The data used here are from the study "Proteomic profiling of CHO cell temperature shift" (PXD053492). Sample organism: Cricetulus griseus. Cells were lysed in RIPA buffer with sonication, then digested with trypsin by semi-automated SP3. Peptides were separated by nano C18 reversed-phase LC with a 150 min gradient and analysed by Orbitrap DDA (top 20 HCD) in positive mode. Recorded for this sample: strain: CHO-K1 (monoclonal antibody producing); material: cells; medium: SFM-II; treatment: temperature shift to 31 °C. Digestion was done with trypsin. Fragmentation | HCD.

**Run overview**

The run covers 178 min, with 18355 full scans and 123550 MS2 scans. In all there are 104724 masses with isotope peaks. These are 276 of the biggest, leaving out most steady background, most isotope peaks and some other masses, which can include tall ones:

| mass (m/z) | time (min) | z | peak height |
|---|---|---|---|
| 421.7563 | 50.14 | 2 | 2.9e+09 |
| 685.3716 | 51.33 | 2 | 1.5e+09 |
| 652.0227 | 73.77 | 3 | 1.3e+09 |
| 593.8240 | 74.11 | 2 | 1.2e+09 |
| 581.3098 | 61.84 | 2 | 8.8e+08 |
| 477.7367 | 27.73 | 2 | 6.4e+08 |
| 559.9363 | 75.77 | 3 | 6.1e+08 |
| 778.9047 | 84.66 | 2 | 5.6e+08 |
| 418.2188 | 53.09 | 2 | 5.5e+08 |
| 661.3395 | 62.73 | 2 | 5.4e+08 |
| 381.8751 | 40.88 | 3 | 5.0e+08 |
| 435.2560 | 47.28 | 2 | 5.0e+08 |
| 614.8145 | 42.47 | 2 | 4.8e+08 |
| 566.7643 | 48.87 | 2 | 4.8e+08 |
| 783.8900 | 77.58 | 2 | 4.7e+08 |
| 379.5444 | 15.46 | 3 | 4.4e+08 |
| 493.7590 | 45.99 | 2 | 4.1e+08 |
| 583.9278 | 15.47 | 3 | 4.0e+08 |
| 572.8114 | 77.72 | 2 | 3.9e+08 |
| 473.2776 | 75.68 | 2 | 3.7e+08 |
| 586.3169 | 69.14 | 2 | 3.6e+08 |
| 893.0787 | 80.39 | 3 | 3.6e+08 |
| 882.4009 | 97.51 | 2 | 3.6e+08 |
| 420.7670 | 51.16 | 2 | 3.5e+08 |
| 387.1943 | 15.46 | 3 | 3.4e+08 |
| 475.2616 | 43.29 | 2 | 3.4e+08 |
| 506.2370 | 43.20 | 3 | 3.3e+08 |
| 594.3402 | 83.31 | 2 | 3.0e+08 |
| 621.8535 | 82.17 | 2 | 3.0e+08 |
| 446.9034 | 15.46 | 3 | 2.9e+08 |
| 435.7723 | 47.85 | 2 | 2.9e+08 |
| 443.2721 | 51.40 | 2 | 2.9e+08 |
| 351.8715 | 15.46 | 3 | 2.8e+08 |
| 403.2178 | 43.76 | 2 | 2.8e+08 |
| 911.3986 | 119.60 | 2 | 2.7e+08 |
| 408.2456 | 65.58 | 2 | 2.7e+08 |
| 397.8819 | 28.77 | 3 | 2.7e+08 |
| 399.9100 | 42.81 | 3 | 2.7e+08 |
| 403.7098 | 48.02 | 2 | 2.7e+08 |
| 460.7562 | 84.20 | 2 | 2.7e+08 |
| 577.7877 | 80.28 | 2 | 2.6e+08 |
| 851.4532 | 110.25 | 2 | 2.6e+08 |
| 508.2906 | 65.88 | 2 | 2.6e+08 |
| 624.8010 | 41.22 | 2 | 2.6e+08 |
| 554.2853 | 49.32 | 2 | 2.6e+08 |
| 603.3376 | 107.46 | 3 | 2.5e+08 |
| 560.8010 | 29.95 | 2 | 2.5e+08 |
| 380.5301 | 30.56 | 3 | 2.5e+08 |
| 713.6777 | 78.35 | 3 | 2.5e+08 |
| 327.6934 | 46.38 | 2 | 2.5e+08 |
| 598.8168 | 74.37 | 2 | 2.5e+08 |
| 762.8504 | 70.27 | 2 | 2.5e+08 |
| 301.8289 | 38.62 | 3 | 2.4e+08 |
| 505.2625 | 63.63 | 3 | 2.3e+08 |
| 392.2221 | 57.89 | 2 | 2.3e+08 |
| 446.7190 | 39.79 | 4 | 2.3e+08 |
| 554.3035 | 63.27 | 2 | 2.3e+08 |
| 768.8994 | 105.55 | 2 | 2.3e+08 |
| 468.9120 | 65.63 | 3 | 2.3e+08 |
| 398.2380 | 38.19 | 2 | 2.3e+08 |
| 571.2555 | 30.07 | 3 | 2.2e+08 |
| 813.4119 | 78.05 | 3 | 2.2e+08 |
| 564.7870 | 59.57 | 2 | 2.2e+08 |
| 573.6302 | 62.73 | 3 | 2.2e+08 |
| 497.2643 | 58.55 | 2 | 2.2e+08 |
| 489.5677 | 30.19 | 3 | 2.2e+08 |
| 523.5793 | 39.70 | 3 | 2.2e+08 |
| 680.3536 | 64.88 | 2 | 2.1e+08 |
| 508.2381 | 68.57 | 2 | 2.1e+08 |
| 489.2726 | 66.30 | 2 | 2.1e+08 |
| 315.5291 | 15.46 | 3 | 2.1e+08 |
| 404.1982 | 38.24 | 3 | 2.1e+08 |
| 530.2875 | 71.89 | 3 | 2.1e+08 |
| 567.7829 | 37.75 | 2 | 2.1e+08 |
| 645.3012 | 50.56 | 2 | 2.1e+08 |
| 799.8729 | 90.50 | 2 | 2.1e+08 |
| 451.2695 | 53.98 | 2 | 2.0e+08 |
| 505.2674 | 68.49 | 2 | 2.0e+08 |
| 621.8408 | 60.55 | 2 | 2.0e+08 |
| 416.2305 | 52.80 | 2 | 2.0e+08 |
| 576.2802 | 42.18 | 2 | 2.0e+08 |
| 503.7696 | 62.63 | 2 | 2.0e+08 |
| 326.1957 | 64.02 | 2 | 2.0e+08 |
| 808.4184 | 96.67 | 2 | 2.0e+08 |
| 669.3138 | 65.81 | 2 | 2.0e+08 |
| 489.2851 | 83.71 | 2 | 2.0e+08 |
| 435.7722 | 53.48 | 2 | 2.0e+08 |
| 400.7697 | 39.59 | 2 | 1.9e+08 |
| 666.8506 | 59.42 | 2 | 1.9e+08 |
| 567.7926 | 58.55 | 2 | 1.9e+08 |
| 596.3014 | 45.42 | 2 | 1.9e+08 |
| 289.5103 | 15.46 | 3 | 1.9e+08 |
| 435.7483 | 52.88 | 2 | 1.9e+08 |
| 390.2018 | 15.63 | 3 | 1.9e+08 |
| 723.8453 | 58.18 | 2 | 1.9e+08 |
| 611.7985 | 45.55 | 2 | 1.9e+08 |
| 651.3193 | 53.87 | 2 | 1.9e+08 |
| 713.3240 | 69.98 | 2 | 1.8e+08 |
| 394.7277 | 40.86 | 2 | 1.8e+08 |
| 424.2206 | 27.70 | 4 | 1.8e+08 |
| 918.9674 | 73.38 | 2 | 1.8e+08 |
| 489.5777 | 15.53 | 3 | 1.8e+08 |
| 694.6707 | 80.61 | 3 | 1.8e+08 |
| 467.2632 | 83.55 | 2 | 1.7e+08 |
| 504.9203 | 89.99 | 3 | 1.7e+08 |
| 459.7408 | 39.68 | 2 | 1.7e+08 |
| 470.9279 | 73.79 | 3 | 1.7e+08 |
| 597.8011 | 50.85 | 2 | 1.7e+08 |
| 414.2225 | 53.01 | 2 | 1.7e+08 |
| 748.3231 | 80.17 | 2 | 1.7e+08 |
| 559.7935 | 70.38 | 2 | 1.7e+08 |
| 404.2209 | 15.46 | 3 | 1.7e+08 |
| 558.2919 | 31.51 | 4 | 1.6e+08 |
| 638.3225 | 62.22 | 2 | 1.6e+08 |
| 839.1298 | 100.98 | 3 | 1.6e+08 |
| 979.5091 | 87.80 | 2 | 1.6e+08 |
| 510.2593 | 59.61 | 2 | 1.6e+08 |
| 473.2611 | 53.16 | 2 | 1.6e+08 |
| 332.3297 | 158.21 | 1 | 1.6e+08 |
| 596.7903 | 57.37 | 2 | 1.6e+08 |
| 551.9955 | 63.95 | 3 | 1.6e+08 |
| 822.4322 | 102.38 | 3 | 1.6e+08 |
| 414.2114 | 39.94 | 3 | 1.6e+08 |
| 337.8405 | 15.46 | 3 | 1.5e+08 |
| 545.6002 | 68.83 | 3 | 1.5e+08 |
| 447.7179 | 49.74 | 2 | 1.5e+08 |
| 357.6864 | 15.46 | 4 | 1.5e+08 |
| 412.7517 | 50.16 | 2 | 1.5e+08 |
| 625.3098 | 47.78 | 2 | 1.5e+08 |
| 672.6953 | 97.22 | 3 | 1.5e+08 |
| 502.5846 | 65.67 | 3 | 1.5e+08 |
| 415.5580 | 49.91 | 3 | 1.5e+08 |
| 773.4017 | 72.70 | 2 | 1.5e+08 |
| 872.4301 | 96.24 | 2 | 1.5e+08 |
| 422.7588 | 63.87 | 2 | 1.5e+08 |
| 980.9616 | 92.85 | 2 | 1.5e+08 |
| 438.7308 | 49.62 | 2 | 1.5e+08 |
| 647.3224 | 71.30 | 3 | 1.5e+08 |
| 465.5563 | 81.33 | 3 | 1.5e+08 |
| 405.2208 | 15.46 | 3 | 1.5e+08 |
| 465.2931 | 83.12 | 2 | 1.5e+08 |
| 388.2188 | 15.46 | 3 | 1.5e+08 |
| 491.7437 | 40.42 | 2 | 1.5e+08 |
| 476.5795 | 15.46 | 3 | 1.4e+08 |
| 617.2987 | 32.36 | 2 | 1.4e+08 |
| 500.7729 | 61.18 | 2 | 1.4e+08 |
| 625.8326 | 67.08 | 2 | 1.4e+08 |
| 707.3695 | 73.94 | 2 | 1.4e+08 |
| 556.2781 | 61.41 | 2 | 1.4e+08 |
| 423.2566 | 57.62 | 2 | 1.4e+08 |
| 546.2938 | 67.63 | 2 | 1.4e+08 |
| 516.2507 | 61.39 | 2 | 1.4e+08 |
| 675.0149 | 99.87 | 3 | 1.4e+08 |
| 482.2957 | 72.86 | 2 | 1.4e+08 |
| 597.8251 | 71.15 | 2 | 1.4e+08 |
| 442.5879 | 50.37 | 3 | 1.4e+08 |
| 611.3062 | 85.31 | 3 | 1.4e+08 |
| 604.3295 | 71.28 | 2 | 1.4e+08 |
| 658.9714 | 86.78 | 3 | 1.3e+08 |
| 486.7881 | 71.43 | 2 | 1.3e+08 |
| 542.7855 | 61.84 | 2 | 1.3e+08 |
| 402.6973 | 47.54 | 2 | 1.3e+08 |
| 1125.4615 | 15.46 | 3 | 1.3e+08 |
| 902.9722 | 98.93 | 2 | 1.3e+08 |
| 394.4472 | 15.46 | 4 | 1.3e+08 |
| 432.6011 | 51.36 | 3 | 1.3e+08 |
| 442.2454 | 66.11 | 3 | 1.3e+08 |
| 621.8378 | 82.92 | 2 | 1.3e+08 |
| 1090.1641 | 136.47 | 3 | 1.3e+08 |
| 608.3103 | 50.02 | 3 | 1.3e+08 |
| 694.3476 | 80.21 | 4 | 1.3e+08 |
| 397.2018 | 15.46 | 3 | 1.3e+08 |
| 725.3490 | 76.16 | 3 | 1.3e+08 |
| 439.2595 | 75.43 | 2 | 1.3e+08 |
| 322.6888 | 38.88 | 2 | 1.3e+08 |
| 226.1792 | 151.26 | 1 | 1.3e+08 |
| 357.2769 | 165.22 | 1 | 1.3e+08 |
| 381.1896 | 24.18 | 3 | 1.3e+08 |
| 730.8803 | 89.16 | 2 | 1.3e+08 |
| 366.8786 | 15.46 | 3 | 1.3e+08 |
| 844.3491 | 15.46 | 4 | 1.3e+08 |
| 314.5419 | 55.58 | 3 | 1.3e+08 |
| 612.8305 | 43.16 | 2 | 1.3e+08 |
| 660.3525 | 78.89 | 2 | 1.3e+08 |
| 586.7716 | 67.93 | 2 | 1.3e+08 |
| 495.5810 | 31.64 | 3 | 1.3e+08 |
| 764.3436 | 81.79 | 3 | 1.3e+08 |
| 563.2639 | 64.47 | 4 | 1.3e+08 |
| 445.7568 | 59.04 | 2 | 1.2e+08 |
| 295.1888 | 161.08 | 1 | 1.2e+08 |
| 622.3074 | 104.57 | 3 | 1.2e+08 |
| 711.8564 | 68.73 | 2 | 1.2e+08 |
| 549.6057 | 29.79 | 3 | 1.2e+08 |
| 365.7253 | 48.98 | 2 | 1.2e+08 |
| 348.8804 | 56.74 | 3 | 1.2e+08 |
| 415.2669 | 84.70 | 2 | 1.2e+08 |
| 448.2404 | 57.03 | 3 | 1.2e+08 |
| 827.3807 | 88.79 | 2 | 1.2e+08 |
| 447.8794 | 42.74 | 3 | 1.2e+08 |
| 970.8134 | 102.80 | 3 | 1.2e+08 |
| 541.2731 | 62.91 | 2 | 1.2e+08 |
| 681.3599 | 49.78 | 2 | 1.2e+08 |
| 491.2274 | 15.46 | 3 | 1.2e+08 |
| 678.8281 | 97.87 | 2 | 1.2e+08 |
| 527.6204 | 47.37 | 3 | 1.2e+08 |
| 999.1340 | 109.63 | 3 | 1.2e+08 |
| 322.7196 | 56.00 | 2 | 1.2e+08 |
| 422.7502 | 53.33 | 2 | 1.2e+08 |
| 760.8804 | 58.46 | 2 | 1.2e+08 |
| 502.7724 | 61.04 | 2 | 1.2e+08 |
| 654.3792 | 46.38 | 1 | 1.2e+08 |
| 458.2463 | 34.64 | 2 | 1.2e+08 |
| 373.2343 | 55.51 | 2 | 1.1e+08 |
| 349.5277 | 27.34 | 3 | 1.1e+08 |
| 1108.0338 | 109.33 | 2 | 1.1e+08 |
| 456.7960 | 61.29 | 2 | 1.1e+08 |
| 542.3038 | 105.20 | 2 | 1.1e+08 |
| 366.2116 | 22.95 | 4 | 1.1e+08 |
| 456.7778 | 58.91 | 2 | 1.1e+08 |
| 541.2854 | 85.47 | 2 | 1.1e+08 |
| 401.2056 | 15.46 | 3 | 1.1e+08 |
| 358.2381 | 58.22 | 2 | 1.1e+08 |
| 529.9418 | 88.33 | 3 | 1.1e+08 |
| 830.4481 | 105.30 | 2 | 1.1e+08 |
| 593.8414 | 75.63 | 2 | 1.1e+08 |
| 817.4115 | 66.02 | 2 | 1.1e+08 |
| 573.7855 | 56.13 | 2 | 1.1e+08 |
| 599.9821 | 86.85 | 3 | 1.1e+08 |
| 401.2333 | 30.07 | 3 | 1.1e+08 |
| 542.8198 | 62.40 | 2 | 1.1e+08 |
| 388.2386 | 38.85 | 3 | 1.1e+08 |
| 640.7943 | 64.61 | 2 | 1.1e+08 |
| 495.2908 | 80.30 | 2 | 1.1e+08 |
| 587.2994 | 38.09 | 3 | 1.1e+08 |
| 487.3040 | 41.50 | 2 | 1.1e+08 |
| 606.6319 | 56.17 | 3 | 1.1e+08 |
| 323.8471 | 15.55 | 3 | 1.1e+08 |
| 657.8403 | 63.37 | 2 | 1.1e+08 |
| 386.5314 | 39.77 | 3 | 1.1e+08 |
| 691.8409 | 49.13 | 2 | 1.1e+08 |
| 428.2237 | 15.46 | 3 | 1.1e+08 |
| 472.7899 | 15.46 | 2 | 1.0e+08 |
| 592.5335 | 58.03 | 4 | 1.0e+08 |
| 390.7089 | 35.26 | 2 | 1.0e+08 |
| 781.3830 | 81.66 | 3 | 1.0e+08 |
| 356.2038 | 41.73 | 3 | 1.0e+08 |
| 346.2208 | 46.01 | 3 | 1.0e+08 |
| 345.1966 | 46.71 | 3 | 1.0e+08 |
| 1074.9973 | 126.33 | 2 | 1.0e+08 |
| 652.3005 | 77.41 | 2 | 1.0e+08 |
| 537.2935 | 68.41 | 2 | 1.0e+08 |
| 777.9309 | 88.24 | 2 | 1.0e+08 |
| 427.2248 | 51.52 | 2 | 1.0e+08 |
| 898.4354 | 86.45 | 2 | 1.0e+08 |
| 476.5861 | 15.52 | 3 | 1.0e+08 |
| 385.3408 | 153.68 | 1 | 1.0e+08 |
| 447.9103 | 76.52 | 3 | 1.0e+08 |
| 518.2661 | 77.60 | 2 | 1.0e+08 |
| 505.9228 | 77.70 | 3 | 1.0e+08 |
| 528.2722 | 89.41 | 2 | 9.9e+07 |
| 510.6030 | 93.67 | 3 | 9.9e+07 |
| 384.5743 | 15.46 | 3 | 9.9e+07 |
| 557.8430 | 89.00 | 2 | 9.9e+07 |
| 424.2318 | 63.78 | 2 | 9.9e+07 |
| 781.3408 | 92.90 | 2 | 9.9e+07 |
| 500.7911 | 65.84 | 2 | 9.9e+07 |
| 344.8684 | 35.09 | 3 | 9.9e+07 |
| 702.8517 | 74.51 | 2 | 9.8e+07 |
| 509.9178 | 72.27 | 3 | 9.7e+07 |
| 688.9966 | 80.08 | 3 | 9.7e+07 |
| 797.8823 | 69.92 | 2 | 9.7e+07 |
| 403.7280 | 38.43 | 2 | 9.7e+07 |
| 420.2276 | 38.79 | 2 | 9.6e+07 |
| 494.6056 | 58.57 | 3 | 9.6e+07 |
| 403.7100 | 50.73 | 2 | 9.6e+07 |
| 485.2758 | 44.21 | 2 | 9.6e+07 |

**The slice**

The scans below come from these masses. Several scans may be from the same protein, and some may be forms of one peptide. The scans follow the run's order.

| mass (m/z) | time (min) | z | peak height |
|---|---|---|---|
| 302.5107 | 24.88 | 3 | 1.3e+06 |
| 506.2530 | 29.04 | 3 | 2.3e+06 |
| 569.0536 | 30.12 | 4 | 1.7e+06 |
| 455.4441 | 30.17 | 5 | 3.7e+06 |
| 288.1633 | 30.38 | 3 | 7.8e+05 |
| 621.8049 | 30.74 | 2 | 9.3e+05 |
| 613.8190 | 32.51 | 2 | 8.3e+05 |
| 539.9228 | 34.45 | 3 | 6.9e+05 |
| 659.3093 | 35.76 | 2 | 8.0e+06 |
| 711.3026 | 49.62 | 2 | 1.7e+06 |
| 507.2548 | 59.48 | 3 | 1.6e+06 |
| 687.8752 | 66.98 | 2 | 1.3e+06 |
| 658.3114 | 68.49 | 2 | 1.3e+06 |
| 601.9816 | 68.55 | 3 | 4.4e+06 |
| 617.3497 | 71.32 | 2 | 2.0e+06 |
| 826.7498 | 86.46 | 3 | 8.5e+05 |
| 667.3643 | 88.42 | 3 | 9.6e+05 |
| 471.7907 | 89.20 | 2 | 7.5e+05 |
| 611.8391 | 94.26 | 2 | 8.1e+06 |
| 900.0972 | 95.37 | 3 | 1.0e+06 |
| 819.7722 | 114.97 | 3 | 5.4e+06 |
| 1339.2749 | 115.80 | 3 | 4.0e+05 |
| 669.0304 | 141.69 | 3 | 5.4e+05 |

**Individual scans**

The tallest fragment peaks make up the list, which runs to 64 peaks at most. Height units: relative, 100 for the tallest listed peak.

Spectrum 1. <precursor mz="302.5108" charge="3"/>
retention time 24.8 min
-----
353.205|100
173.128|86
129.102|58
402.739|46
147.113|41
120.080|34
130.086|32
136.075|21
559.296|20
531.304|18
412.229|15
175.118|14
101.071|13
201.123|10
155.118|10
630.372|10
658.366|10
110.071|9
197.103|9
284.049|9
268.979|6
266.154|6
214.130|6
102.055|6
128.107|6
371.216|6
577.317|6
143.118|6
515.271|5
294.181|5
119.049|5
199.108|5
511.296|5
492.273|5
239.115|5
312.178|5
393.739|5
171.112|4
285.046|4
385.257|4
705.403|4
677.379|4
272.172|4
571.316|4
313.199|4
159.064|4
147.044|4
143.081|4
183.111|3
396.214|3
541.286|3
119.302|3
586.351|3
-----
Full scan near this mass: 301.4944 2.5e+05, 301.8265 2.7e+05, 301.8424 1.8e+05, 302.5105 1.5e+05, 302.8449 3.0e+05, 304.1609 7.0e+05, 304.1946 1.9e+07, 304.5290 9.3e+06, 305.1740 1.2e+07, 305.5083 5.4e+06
Top candidate: TVGRPTFK
Probability correct: 99%
Close rivals: none in contention
Explained peaks: {"120.080": "imm F", "129.102": "y1-18", "130.086": "y1-17", "147.113": "y1", "171.112": "int. PT-28", "173.128": "a2", "183.111": "b2-18", "199.108": "int. PT", "201.123": "b2", "214.130": "int. GR", "294.181": "y2", "313.199": "int. VGR", "353.205": "y6(2+)", "402.739": "y7(2+)", "412.229": "int. GRPT", "511.296": "b5", "630.372": "y5-18", "705.403": "y6"}

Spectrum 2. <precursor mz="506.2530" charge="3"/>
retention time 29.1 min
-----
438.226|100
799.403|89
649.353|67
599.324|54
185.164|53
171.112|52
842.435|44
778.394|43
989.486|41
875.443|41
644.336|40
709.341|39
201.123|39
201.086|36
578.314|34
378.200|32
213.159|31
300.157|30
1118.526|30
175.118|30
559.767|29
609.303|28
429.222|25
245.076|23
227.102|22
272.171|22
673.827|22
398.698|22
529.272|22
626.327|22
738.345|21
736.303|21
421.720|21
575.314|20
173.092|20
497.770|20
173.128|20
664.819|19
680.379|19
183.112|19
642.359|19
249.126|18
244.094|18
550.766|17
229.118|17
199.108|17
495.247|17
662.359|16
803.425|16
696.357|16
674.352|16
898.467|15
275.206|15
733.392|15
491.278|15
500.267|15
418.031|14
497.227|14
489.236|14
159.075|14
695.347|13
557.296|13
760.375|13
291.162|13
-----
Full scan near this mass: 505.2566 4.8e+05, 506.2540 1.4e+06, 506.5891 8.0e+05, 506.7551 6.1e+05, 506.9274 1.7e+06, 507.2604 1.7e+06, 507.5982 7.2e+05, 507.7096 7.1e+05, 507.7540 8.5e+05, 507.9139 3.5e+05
Top candidate: VAEVEGEEVDNKAK
Probability correct: 99%
Close rivals: none in contention
Explained peaks: {"171.112": "b2", "201.123": "y2-17", "300.157": "b3", "495.247": "y9(2+)", "550.766": "y10-18(2+)", "557.296": "y5-18", "559.767": "y10(2+)", "575.314": "y5", "609.303": "y11(2+)", "664.819": "y12-18(2+)", "673.827": "y12(2+)", "709.341": "y13(2+)", "803.425": "y7", "989.486": "y9", "1118.526": "y10"}
Further peaks fit a co-eluting peptide: GKGGVTGSPEASISGSK, 3+, precursor 506.93. Ions: y4 378.200, y5 491.278, y6 578.314, b8 644.336, y7 649.353, y8 778.394, y9 875.443

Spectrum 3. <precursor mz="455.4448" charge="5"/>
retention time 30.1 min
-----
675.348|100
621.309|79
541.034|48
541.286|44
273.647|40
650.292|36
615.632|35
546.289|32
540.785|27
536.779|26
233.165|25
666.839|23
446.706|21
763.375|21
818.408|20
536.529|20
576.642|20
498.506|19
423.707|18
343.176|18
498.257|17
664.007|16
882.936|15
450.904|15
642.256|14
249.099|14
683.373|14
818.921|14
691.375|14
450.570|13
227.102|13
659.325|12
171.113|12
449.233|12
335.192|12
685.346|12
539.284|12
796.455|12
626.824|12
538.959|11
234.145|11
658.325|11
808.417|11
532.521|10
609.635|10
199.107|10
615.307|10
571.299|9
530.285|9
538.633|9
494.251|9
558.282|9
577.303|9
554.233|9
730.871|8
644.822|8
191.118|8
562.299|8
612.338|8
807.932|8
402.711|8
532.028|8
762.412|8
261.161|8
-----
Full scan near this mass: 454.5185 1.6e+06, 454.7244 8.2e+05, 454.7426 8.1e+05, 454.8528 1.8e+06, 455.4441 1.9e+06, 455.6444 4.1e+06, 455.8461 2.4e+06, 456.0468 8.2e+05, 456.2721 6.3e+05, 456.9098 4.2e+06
Top candidate: LGIKPESAQPHRPTTNPNTSK
Probability correct: 99%
Close rivals: none in contention
Explained peaks: {"171.113": "b2", "234.145": "y2", "273.647": "y5(2+)", "335.192": "y3", "449.233": "y4", "450.570": "y12(3+)", "450.904": "y12(3+) M+1", "538.633": "b15(3+)", "546.289": "y5", "571.299": "b11-17(2+)", "576.642": "b16(3+)", "621.309": "y17(3+)", "626.824": "y11(2+)", "664.007": "y18(3+)", "666.839": "y12-17(2+)", "675.348": "y12(2+)", "730.871": "y13-17(2+)", "796.455": "b8", "818.408": "y15(2+)", "882.936": "y16(2+)"}

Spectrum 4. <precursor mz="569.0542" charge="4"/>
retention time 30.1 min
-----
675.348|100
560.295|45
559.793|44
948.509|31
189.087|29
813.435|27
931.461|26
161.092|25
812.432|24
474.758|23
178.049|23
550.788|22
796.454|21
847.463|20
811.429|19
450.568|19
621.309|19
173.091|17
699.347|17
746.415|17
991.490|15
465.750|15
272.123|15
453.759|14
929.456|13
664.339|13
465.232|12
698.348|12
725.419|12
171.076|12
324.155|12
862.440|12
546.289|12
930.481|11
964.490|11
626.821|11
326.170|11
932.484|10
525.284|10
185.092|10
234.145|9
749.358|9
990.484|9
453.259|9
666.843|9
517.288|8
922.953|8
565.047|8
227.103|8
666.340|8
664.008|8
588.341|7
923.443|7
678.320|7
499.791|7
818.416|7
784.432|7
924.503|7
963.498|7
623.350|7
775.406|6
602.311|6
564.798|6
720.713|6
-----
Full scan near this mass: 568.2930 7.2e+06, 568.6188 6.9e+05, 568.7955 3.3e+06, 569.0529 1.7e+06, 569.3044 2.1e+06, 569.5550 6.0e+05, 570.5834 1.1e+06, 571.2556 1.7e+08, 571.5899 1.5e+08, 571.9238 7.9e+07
Same neutral mass as scan 3, at another charge and at about the same time. Shared peaks include scan 3's y2, y5, y11(2+), y12(2+), y12(3+), y15(2+), y17(3+) and y18(3+).
Top candidate: LGIKPESAQPHRPTTNPNTSK
Probability correct: 99%
Close rivals: none in contention
Explained peaks: {"234.145": "y2", "450.568": "y12(3+)", "453.759": "b9-18(2+)", "546.289": "y5", "564.798": "precursor-17(4+)", "565.047": "precursor-17(4+) M+1", "621.309": "y17(3+)", "626.821": "y11(2+)", "664.008": "y18(3+)", "664.339": "y18(3+) M+1", "666.340": "y12-18(2+)", "666.843": "y12-17(2+)", "675.348": "y12(2+)", "720.713": "y20(3+)", "725.419": "b7", "796.454": "b8", "818.416": "y15(2+)", "922.953": "y17-17(2+)", "924.503": "b9", "931.461": "y17(2+)"}

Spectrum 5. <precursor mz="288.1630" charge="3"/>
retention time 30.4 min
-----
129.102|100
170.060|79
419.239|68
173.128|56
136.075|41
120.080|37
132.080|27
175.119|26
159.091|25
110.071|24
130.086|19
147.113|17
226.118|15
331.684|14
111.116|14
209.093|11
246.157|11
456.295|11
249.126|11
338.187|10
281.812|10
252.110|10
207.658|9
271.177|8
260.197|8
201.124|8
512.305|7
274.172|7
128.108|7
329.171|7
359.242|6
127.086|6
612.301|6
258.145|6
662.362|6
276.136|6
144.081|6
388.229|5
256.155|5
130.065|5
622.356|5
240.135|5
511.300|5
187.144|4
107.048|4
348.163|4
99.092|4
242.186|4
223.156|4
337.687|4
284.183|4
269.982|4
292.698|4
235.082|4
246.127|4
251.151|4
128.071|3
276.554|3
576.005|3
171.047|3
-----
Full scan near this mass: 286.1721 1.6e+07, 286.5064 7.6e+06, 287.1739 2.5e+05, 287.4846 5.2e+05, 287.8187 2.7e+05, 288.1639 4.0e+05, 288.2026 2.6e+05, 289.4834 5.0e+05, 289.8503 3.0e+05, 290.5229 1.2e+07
Top candidate: SIDKPFR
Probability correct: 98%
Close rivals: none in contention
Explained peaks: {"120.080": "imm F", "173.128": "a2", "175.119": "y1", "201.124": "b2", "274.172": "y4(2+)", "331.684": "y5(2+)", "388.229": "y6(2+)", "419.239": "y3", "662.362": "y5"}

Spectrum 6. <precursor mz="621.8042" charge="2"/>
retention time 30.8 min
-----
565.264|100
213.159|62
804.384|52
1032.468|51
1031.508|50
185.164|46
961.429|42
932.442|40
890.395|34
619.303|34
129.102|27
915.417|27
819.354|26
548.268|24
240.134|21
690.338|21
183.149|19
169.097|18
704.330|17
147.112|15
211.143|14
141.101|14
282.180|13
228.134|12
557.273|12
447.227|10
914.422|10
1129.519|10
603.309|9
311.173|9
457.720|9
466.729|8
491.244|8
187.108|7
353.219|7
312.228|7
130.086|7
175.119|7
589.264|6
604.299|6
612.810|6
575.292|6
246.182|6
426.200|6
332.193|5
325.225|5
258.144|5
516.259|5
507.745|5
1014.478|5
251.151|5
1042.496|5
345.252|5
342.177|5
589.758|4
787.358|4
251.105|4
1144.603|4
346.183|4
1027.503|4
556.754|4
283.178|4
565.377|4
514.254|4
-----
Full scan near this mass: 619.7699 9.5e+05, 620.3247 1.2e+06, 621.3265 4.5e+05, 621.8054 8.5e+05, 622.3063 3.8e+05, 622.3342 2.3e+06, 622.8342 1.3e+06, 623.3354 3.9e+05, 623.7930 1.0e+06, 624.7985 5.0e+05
Top candidate: LPAAADEQTGNR
Probability correct: 99%
Close rivals: none in contention
Explained peaks: {"175.119": "y1", "183.149": "a2", "211.143": "b2", "240.134": "int. PAA", "282.180": "b3", "311.173": "int. PAAA", "346.183": "y3", "353.219": "b4", "426.200": "int. PAAAD", "447.227": "y4", "556.754": "y11-17(2+)", "557.273": "y5-18", "565.264": "y11(2+)", "575.292": "y5", "704.330": "y6", "819.354": "y7", "890.395": "y8", "961.429": "y9", "1032.468": "y10", "1129.519": "y11"}
Further peaks fit a co-eluting peptide: VLVQNAAGSQEK, 2+, precursor 622.33. Ions: y1 147.112, b2 213.159, b3 312.228, y4 491.244, y5 548.268, y6 619.303, y7 690.338, y8 804.384, y9 932.442, y10 1031.508

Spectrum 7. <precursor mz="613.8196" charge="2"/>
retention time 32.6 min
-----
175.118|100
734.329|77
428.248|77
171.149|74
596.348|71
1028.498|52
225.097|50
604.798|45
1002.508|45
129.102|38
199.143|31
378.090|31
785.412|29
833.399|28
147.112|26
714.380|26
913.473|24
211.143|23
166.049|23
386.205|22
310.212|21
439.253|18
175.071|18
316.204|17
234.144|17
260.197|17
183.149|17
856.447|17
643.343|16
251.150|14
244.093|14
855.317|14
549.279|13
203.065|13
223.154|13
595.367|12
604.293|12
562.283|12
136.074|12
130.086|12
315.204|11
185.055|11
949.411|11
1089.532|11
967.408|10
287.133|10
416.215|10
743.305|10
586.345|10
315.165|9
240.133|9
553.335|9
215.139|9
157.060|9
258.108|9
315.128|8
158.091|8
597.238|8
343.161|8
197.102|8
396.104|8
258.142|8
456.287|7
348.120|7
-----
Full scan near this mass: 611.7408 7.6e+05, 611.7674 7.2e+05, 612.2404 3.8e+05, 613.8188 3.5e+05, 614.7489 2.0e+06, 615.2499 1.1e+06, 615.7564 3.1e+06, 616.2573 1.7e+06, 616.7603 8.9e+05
Top candidate: unidentified

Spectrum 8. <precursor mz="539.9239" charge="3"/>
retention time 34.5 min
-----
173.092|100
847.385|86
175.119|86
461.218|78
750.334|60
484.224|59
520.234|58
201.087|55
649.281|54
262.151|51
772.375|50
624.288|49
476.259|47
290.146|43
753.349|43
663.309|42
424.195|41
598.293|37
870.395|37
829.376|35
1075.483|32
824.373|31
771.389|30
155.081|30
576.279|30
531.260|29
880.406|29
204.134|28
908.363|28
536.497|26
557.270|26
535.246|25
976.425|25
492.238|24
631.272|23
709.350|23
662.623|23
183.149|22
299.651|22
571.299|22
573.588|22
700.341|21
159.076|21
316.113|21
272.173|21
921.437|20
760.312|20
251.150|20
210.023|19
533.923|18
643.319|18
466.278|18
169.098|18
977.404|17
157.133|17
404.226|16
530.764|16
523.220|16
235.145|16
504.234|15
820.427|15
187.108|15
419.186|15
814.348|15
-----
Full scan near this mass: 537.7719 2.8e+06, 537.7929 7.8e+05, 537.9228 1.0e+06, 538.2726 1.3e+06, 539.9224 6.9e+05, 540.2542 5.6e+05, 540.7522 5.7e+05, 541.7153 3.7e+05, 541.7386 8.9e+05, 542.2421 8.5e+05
Top candidate: AEDVKVEPTETEDR
Probability correct: 99%
Close rivals: none in contention
Explained peaks: {"173.092": "a2", "175.119": "y1", "201.087": "b2", "290.146": "y2", "316.113": "b3", "419.186": "y3", "424.195": "y7(2+)", "520.234": "y4", "533.923": "precursor-18(3+)", "631.272": "y5-18", "643.319": "y11-17(2+)", "649.281": "y5", "700.341": "y12-18(2+)", "709.350": "y12(2+)", "750.334": "y6", "771.389": "b7", "829.376": "y7-18", "847.385": "y7", "976.425": "y8", "1075.483": "y9"}

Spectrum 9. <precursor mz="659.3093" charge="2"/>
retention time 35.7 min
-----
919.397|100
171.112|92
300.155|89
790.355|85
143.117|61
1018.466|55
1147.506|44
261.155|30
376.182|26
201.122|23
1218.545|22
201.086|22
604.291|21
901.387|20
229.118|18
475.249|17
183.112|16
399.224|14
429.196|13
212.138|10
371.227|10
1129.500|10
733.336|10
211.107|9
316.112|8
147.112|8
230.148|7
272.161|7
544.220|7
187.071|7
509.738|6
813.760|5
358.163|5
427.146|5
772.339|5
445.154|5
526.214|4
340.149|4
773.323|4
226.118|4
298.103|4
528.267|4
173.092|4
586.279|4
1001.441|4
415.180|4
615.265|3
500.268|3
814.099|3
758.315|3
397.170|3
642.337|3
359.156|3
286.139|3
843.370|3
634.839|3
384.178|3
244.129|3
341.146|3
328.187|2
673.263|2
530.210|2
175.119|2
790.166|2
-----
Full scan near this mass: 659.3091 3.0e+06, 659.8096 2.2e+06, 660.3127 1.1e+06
Compared with scan 2, the neutral mass is about 199.13 Da lighter. The peaks in common include scan 2's b2 and b3. Moved by the same mass, divided by the ion's charge: scan 2's y5 to 376.182 (y3 here), y7 to 604.291 (y5 here), y9 to 790.355 (y7 here), y10 to 919.397 (y8 here), y11(2+) to 509.738 (y9(2+) here).
Top candidate: VAEVEGEEVDNK
Probability correct: 99%
Close rivals: none in contention
Explained peaks: {"143.117": "a2", "147.112": "y1", "171.112": "b2", "173.092": "int. AE-28", "187.071": "int. EG", "201.086": "int. AE", "201.122": "int. EV-28", "211.107": "int. EV-18", "229.118": "int. EV", "244.129": "y2-17", "261.155": "y2", "272.161": "a3", "286.139": "int. VEG", "298.103": "int. EGE-18", "300.155": "b3", "316.112": "int. EGE", "358.163": "y6-18(2+)", "359.156": "y3-17", "371.227": "a4", "376.182": "y3", "399.224": "b4", "415.180": "int. EVEG", "429.196": "int. AEVE", "445.154": "int. EGEE", "475.249": "y4", "500.268": "a5", "509.738": "y9(2+)", "528.267": "b5", "586.279": "y5-18", "604.291": "y5", "733.336": "y6", "772.339": "y7-18", "773.323": "y7-17", "790.355": "y7", "843.370": "b8", "901.387": "y8-18", "919.397": "y8", "1001.441": "y9-17", "1018.466": "y9", "1129.500": "y10-18", "1147.506": "y10", "1218.545": "y11"}

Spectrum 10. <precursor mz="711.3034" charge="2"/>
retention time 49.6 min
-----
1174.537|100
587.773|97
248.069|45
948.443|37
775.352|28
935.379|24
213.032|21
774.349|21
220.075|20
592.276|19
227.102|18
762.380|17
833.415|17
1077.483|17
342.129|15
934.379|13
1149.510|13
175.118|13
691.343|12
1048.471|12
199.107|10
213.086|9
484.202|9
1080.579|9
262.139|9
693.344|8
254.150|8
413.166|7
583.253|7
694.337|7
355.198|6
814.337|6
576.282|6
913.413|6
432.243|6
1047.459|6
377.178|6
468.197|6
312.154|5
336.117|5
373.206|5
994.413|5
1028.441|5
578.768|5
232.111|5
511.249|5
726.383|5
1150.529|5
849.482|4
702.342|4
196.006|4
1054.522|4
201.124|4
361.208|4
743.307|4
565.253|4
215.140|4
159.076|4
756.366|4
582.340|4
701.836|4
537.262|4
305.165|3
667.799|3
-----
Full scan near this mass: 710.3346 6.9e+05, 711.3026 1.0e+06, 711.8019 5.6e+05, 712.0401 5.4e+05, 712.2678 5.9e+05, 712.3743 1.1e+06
Top candidate: SC[Carbamidomethyl]PEDAAVC[Carbamidomethyl]AVDK
Probability correct: 99%
Close rivals: none in contention
Explained peaks: {"199.107": "int. PE-28", "220.075": "a2", "227.102": "int. PE", "248.069": "b2", "262.139": "y2", "342.129": "int. PED", "361.208": "y3", "413.166": "int. PEDA", "432.243": "y4", "484.202": "int. PEDAA", "578.768": "y11-18(2+)", "587.773": "y11(2+)", "592.276": "y5", "691.343": "y6", "762.380": "y7", "833.415": "y8", "948.443": "y9", "1077.483": "y10", "1174.537": "y11"}
Further peaks fit a co-eluting peptide: GTLTLC[Carbamidomethyl]PYHSDR, 2+, precursor 710.34. Ions: b2 159.076, y1 175.118, b4 373.206, y3 377.178, y6 774.349, y7 934.379, y8 1047.459

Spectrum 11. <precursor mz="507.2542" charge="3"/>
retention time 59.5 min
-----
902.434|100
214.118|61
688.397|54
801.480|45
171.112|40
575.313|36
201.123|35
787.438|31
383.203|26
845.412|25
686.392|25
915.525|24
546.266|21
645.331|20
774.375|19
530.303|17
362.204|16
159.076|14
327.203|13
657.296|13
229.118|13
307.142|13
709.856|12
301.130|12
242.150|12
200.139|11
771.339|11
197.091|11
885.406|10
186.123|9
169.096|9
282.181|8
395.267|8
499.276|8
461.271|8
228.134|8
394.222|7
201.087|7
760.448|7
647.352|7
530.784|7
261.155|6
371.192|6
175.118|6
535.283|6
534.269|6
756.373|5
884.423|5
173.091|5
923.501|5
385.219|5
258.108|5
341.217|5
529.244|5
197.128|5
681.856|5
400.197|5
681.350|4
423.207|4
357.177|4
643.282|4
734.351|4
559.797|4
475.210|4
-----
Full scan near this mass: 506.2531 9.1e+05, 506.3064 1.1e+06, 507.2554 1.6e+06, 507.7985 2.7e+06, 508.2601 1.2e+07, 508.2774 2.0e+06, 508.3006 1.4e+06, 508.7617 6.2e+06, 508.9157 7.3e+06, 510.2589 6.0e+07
Top candidate: TGATEHYLINIC[Carbamidomethyl]K
Probability correct: 90%
Close rivals: none in contention
Explained peaks: {"159.076": "b2", "307.142": "y2", "530.784": "y8(2+)", "534.269": "y4", "647.352": "y5", "681.350": "y11(2+)", "681.856": "y11(2+) M+1", "709.856": "y12(2+)", "760.448": "y6", "923.501": "y7"}
Further peaks fit a co-eluting peptide: VNILNVTNK, 2+, precursor 507.80. Ions: b2 214.118, y2 261.155, b3 327.203, y3 362.204, y4 461.271, y5 575.313, y6 688.397, y7 801.480, y8 915.525

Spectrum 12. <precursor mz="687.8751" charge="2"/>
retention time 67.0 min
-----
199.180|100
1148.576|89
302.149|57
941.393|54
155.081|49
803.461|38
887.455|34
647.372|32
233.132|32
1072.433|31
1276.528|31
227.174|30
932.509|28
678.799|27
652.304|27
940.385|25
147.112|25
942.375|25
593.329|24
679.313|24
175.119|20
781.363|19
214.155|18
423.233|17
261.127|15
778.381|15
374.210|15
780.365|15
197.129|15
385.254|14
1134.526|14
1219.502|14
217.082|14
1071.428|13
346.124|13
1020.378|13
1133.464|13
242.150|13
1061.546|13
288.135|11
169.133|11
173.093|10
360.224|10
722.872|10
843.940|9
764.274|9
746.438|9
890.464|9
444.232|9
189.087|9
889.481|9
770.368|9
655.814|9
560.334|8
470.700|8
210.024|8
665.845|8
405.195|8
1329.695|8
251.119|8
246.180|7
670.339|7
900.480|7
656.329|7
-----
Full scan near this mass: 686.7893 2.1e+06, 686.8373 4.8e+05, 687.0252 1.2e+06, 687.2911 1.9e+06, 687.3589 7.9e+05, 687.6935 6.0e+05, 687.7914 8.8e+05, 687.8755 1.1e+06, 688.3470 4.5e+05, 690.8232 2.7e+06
Top candidate: LISEEGVSSLNVK
Probability correct: 99%
Close rivals: none in contention
Explained peaks: {"147.112": "y1", "199.180": "a2", "227.174": "b2", "246.180": "y2", "346.124": "int. SEE", "360.224": "y3", "560.334": "y5", "647.372": "y6", "746.438": "y7", "803.461": "y8", "932.509": "y9", "1061.546": "y10", "1148.576": "y11"}

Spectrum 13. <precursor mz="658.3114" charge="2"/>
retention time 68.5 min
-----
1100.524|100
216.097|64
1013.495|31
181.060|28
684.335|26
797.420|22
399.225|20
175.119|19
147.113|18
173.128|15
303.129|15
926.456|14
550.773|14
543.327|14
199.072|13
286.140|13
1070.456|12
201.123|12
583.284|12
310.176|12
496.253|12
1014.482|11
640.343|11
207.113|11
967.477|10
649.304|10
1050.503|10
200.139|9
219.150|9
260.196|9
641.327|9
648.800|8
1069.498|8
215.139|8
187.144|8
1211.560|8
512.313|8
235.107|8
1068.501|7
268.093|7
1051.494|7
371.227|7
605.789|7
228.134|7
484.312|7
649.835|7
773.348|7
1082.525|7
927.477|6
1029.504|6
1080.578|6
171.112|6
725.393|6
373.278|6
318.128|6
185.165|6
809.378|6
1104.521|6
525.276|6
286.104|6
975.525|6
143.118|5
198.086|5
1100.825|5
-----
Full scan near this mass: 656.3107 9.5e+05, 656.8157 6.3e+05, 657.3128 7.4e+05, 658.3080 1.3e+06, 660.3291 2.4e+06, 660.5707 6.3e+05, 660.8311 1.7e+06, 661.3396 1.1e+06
Top candidate: SQSSELTSWYK
Probability correct: 99%
Close rivals: none in contention
Explained peaks: {"147.113": "y1", "187.144": "int. LT-28", "198.086": "b2-18", "199.072": "b2-17", "215.139": "int. LT", "216.097": "b2", "286.104": "b3-17", "303.129": "b3", "310.176": "y2", "496.253": "y3", "550.773": "y9(2+)", "583.284": "y4", "605.789": "y10-18(2+)", "649.304": "precursor-18(2+)", "684.335": "y5", "797.420": "y6", "926.456": "y7", "1013.495": "y8", "1082.525": "y9-18", "1100.524": "y9", "1211.560": "y10-17"}

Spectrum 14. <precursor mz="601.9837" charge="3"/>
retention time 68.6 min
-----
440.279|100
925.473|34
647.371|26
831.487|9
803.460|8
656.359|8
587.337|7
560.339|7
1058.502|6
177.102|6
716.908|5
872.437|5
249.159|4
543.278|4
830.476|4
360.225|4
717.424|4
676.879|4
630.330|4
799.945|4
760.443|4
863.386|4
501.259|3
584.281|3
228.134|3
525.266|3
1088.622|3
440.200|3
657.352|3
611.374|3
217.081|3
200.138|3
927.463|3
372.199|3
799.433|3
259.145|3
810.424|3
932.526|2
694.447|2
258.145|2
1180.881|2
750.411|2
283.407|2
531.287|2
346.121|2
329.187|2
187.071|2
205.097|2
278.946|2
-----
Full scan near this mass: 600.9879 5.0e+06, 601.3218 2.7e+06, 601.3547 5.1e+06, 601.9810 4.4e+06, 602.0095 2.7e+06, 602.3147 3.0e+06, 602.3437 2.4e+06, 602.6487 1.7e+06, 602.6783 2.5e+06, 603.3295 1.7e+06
Against scan 12, this peptide measures about 429.19 Da heavier. The peaks in common include that scan's y3, y5, y6 and y8. Shifted by that mass: that scan's b2 to 656.359 (b6 here).
Top candidate: ADDKLISEEGVSSLNVK
Probability correct: 99%
Close rivals: none in contention
Explained peaks: {"187.071": "b2", "360.225": "y3", "372.199": "b7(2+)", "525.266": "b5-18", "543.278": "b5", "560.339": "y5", "647.371": "y6", "656.359": "b6", "803.460": "y8", "872.437": "b8", "1058.502": "b10"}

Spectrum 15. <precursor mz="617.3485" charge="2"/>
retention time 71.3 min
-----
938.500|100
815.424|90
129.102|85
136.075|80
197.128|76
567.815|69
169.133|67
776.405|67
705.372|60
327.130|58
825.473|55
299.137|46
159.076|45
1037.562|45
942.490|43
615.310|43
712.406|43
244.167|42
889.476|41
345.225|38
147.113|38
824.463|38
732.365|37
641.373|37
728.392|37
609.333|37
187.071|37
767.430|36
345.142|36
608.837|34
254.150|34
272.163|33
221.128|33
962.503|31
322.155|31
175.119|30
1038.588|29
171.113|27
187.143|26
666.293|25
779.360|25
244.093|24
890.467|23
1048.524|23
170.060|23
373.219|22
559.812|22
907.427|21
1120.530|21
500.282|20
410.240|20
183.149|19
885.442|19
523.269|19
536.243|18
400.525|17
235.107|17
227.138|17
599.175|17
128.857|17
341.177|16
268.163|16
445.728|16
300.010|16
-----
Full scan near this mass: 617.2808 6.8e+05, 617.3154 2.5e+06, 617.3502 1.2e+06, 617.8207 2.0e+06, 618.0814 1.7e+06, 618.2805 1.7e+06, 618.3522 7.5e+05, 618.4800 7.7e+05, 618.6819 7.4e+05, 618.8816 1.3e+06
Top candidate: VPVNGPPIDIGR
Probability correct: 99%
Close rivals: none in contention
Explained peaks: {"169.133": "a2", "175.119": "y1", "197.128": "b2", "345.225": "y3", "410.240": "b4", "567.815": "y11(2+)", "608.837": "precursor-17(2+)", "767.430": "y7", "824.463": "y8", "889.476": "b9", "938.500": "y9", "1037.562": "y10"}

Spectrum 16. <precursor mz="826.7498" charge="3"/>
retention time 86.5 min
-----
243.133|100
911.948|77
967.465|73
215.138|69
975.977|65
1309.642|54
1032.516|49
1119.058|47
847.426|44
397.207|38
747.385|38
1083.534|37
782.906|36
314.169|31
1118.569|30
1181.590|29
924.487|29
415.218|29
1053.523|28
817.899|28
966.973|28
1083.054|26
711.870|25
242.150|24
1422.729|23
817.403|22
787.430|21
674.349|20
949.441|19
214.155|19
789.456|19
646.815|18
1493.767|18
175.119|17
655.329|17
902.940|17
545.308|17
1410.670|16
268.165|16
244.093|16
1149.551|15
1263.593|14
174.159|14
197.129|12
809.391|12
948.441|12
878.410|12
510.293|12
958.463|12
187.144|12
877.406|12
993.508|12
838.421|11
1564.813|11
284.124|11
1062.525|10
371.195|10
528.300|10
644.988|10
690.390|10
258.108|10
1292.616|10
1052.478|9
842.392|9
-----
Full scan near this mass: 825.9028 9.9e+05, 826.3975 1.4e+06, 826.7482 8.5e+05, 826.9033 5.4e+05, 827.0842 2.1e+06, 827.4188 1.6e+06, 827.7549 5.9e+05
Top candidate: LEATLQEEAAIQQEHLEELQR
Probability correct: 99%
Close rivals: none in contention
Explained peaks: {"175.119": "y1", "214.155": "int. LQ-28", "215.138": "a2", "242.150": "int. LQ", "243.133": "b2", "258.108": "int. QE", "314.169": "b3", "397.207": "b4-18", "415.218": "b4", "510.293": "b5-18", "528.300": "b5", "545.308": "y4", "646.815": "y10-17(2+)", "655.329": "y10(2+)", "674.349": "y5", "711.870": "y11(2+)", "747.385": "y12(2+)", "782.906": "y13(2+)", "787.430": "y6", "838.421": "y14-18(2+)", "847.426": "y14(2+)", "911.948": "y15(2+)", "924.487": "y7", "958.463": "b17-18(2+)", "966.973": "y16-18(2+)", "967.465": "b17(2+)", "975.977": "y16(2+)", "1032.516": "y17(2+)", "1053.523": "y8", "1083.054": "y18(2+)", "1118.569": "y19(2+)", "1181.590": "y9", "1292.616": "y10-17", "1309.642": "y10", "1422.729": "y11", "1493.767": "y12", "1564.813": "y13"}

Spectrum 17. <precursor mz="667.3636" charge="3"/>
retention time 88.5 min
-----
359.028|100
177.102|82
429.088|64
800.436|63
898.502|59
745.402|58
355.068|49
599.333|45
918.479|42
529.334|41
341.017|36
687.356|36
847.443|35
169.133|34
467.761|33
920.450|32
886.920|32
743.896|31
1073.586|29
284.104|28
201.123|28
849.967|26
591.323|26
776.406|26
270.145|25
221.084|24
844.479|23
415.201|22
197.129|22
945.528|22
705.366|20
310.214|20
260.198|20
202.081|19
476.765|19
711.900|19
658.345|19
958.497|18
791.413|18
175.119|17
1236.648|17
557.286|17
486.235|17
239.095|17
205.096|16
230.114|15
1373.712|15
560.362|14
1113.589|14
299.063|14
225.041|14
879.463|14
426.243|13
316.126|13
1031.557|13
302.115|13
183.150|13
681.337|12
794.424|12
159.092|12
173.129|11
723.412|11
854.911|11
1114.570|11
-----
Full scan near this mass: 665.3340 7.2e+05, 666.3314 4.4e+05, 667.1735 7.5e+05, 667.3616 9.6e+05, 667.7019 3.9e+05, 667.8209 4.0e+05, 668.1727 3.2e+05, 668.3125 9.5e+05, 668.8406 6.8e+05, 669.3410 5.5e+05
Top candidate: GFPVLLHYQTVSEPATIK
Probability correct: 99%
Close rivals: none in contention
Explained peaks: {"177.102": "a2", "205.096": "b2", "260.198": "y2", "270.145": "int. PAT", "310.214": "int. PVL", "529.334": "y5", "599.333": "y16(3+)", "687.356": "y12(2+)", "743.896": "y13(2+)", "745.402": "y7", "776.406": "b14-17(2+)", "800.436": "y14(2+)", "844.479": "y8", "849.967": "y15(2+)", "898.502": "y16(2+)", "918.479": "b17-18(2+)", "945.528": "y9", "1073.586": "y10", "1236.648": "y11", "1373.712": "y12"}

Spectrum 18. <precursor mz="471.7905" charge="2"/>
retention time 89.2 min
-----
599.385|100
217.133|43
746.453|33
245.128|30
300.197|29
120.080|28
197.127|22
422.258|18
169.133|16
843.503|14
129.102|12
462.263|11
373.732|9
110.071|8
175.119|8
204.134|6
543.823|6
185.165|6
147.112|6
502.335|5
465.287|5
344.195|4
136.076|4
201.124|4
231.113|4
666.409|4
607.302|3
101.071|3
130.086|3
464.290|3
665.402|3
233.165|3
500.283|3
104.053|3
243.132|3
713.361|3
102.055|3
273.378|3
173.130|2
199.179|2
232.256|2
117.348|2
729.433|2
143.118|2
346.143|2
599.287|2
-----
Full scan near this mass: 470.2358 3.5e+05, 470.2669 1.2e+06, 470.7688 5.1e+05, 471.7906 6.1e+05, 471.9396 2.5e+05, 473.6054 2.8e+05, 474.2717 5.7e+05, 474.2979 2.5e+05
Top candidate: VPFPLTLR
Probability correct: 99%
Close rivals: none in contention
Explained peaks: {"120.080": "imm F", "169.133": "a2", "175.119": "y1", "197.127": "b2", "217.133": "int. PF-28", "245.128": "int. PF", "300.197": "y5(2+)", "344.195": "b3", "373.732": "y6(2+)", "422.258": "y7(2+)", "502.335": "y4", "599.385": "y5", "729.433": "y6-17", "746.453": "y6", "843.503": "y7"}

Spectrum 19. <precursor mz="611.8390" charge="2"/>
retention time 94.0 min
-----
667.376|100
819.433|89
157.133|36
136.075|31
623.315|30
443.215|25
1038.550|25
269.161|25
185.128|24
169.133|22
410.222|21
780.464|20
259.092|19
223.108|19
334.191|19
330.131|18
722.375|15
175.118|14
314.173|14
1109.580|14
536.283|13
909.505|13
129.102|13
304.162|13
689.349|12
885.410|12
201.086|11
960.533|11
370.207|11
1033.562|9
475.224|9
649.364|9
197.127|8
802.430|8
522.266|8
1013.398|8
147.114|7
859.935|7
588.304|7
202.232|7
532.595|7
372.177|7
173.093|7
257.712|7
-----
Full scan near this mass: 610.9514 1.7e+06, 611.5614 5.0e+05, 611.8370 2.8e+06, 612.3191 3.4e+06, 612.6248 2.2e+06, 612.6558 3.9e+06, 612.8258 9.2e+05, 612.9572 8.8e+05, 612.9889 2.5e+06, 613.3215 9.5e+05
Top candidate: LAERFMAKTR
Probability correct: 40%
Close rivals: LADQHRARQK, probability 15%
The evidence is split between these peptides.
Explained peaks (best match): {"157.133": "a2", "175.118": "y1", "185.128": "b2", "314.173": "b3", "819.433": "b7", "909.505": "y7", "1038.550": "y8", "1109.580": "y9"}

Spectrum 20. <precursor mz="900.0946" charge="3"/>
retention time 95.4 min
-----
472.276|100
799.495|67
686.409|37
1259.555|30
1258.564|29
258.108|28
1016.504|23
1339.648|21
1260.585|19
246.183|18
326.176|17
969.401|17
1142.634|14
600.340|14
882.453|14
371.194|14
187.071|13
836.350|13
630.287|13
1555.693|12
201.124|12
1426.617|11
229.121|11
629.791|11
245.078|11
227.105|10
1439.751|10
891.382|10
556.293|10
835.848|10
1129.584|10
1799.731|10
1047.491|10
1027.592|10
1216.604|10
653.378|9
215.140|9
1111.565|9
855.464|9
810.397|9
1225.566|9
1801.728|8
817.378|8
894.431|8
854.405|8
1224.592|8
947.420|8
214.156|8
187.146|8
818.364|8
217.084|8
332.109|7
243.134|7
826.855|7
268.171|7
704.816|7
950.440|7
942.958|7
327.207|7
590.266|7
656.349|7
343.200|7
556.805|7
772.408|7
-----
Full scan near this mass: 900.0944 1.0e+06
Top candidate: ADALTSLHGDDQDSEDEVLTIPEVK with an M+1 precursor
Probability correct: 90%
Close rivals: none in contention
Explained peaks: {"187.071": "b2", "246.183": "y2", "258.108": "b3", "332.109": "int. DSE", "343.200": "a4", "371.194": "b4", "472.276": "y4", "686.409": "y6", "704.816": "b14-18(2+)", "799.495": "y7", "835.848": "b16(2+)", "836.350": "b16(2+) M+1", "1027.592": "y9", "1142.634": "y10", "1426.617": "b14", "1799.731": "b17"}

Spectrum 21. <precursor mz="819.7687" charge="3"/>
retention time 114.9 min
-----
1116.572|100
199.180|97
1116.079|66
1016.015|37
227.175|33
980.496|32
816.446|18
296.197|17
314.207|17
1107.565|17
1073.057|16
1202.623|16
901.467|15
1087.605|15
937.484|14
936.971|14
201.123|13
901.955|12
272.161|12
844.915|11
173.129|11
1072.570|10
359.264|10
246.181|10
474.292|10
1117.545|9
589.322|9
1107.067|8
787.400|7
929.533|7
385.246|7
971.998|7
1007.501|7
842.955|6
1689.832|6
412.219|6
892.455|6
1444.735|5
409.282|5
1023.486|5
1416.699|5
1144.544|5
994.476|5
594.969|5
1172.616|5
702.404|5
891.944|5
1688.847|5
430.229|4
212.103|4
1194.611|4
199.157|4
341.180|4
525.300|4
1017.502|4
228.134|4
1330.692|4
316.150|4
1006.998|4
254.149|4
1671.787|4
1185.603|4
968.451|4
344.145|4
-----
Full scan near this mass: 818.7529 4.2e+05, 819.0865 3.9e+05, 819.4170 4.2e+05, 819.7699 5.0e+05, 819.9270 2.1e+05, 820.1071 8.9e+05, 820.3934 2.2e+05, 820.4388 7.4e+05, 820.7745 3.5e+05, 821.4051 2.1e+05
Top candidate: LISLASALDENKDGTINIDDLVK
Probability correct: 99%
Close rivals: none in contention
Explained peaks: {"173.129": "int. IS-28", "199.180": "a2", "201.123": "int. IS", "227.175": "b2", "228.134": "int. IN", "246.181": "y2", "254.149": "int. SLA-18", "272.161": "int. SLA", "296.197": "b3-18", "314.207": "b3", "344.145": "int. IDD", "359.264": "y3", "385.246": "int. ISLA", "409.282": "b4-18", "474.292": "y4", "589.322": "y5", "702.404": "y6", "787.400": "y14(2+)", "816.446": "y7", "844.915": "y15(2+)", "892.455": "y16-18(2+)", "901.467": "y16(2+)", "929.533": "y8", "936.971": "y17(2+)", "971.998": "y18-17(2+)", "980.496": "y18(2+)", "1006.998": "y19-18(2+)", "1007.501": "y19-17(2+)", "1016.015": "y19(2+)", "1072.570": "y20(2+)", "1087.605": "y10", "1107.067": "y21-18(2+)", "1107.565": "y21-17(2+)", "1116.079": "y21(2+)", "1116.572": "y21(2+) M+1", "1172.616": "y22(2+)", "1185.603": "y11-17", "1202.623": "y11", "1444.735": "y13", "1671.787": "y15-17", "1688.847": "y15"}

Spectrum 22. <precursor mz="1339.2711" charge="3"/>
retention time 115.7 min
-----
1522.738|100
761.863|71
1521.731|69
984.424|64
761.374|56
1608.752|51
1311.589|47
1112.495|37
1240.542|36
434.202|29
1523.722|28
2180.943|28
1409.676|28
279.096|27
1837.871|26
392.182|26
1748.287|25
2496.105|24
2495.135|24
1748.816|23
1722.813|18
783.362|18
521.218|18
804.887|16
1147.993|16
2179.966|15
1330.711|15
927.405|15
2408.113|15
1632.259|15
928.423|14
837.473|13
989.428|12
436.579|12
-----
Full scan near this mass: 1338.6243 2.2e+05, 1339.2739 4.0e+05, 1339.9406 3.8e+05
Top candidate: DYLESETC[Carbamidomethyl]SLSSEQ[Deamidated]HDIAIDLSPLAQQGGSSYVSDGR
Probability correct: 60%
Close rivals: DYLESETC[Carbamidomethyl]SLSSEQHDIAIDLSPLAQQGGSSYVSDGR with an M+1 precursor, probability 15%
The extra dalton could be deamidation or an isotope peak.
Explained peaks (best match): {"279.096": "b2", "392.182": "b3", "434.202": "y4", "521.218": "b4", "761.374": "y15(2+)", "783.362": "y7", "804.887": "y16(2+)", "927.405": "y9", "984.424": "y10", "1112.495": "y11", "1147.993": "b20(2+)", "1240.542": "y12", "1311.589": "y13", "1409.676": "y27(2+)", "1521.731": "y15", "1522.738": "y15 M+1", "1608.752": "y16", "1748.287": "y33(2+)", "2179.966": "b19"}

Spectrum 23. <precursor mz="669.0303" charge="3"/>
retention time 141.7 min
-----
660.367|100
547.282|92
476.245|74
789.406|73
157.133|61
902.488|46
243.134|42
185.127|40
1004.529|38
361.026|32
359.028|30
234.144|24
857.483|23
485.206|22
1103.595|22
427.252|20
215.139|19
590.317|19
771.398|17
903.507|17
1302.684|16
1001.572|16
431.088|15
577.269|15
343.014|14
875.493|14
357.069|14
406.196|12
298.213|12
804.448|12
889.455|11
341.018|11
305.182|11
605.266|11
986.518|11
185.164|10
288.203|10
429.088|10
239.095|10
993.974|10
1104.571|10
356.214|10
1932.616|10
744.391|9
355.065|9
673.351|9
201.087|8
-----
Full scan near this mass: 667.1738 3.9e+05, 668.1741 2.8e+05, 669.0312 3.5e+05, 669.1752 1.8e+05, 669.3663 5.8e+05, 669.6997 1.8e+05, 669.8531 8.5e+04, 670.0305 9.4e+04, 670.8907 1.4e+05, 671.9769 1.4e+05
Top candidate: AILEYLTAEVLELAGNASK
Probability correct: 99%
Close rivals: none in contention
Explained peaks: {"157.133": "a2", "185.127": "b2", "201.087": "int. AE", "215.139": "int. LT", "234.144": "y2", "243.134": "int. LE", "298.213": "b3", "305.182": "y3", "406.196": "int. LEY", "427.252": "b4", "476.245": "y5", "547.282": "y6", "590.317": "b5", "660.367": "y7", "771.398": "y8-18", "789.406": "y8", "804.448": "b7", "857.483": "b8-18", "875.493": "b8", "902.488": "y9", "986.518": "b9-18", "1001.572": "y10", "1004.529": "b9", "1103.595": "b10", "1302.684": "y13"}

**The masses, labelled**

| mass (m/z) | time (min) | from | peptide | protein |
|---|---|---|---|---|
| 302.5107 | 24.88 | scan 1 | TVGRPTFK | Igf2r |
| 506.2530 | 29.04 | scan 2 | VAEVEGEEVDNKAK | Letm1 |
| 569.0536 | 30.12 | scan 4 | LGIKPESAQPHRPTTNPNTSK | Csrp2 |
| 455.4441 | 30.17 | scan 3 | LGIKPESAQPHRPTTNPNTSK | Csrp2 |
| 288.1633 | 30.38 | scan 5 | SIDKPFR | Hbs1l |
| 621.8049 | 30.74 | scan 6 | LPAAADEQTGNR | Patl1 |
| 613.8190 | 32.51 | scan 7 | unassigned | - |
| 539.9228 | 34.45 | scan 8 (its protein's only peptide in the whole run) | AEDVKVEPTETEDR | Ep300 (rests on one peptide) |
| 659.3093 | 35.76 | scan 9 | VAEVEGEEVDNK | Letm1 |
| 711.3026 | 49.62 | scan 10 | SC[Carbamidomethyl]PEDAAVC[Carbamidomethyl]AVDK | Igf2r |
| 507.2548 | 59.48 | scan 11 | TGATEHYLINIC[Carbamidomethyl]K | Igf2r |
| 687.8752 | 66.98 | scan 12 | LISEEGVSSLNVK | Letm1 |
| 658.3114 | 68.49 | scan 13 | SQSSELTSWYK | Hbs1l |
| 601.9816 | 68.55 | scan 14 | ADDKLISEEGVSSLNVK | Letm1 |
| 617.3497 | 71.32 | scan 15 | VPVNGPPIDIGR | Igf2r |
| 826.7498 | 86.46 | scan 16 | LEATLQEEAAIQQEHLEELQR | Letm1 |
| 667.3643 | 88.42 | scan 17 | GFPVLLHYQTVSEPATIK | Hbs1l |
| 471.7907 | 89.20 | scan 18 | VPFPLTLR | Emc3 |
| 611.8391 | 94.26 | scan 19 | LAERFMAKTR (only a guess) | a variant or close relative of Srgap2, if the peptide is right |
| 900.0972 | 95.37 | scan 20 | ADALTSLHGDDQDSEDEVLTIPEVK with an M+1 precursor | Igf2r |
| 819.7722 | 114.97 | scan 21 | LISLASALDENKDGTINIDDLVK | Letm1 |
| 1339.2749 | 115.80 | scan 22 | DYLESETC[Carbamidomethyl]SLSSEQ[Deamidated]HDIAIDLSPLAQQGGSSYVSDGR (uncertain) | Igf2r, if the peptide is right |
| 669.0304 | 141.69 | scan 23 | AILEYLTAEVLELAGNASK | Histone H2A (A0A061IIJ6) |

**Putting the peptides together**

- Scans 1, 10, 11, 15 and 20: 5 peptides of Cation-independent mannose-6-phosphate receptor (Igf2r, A0A8C2MX50). These scans cover residues 530-542, 1397-1409, 1716-1727, 2100-2107 and 2396-2420 of its 2491 residues. Scan 22 may belong here too.
- Scans 2, 9, 12, 14, 16 and 21: 6 peptides of Mitochondrial proton/calcium exchanger protein (Letm1, A0A9J7EYX3). These scans cover residues 501-517, 596-630 and 812-834 of its 883 residues.
- Scans 5, 13 and 17: 3 peptides of HBS1-like protein (Hbs1l, A0A8C2N341). These scans cover residues 454-464, 481-487 and 595-612 of its 682 residues.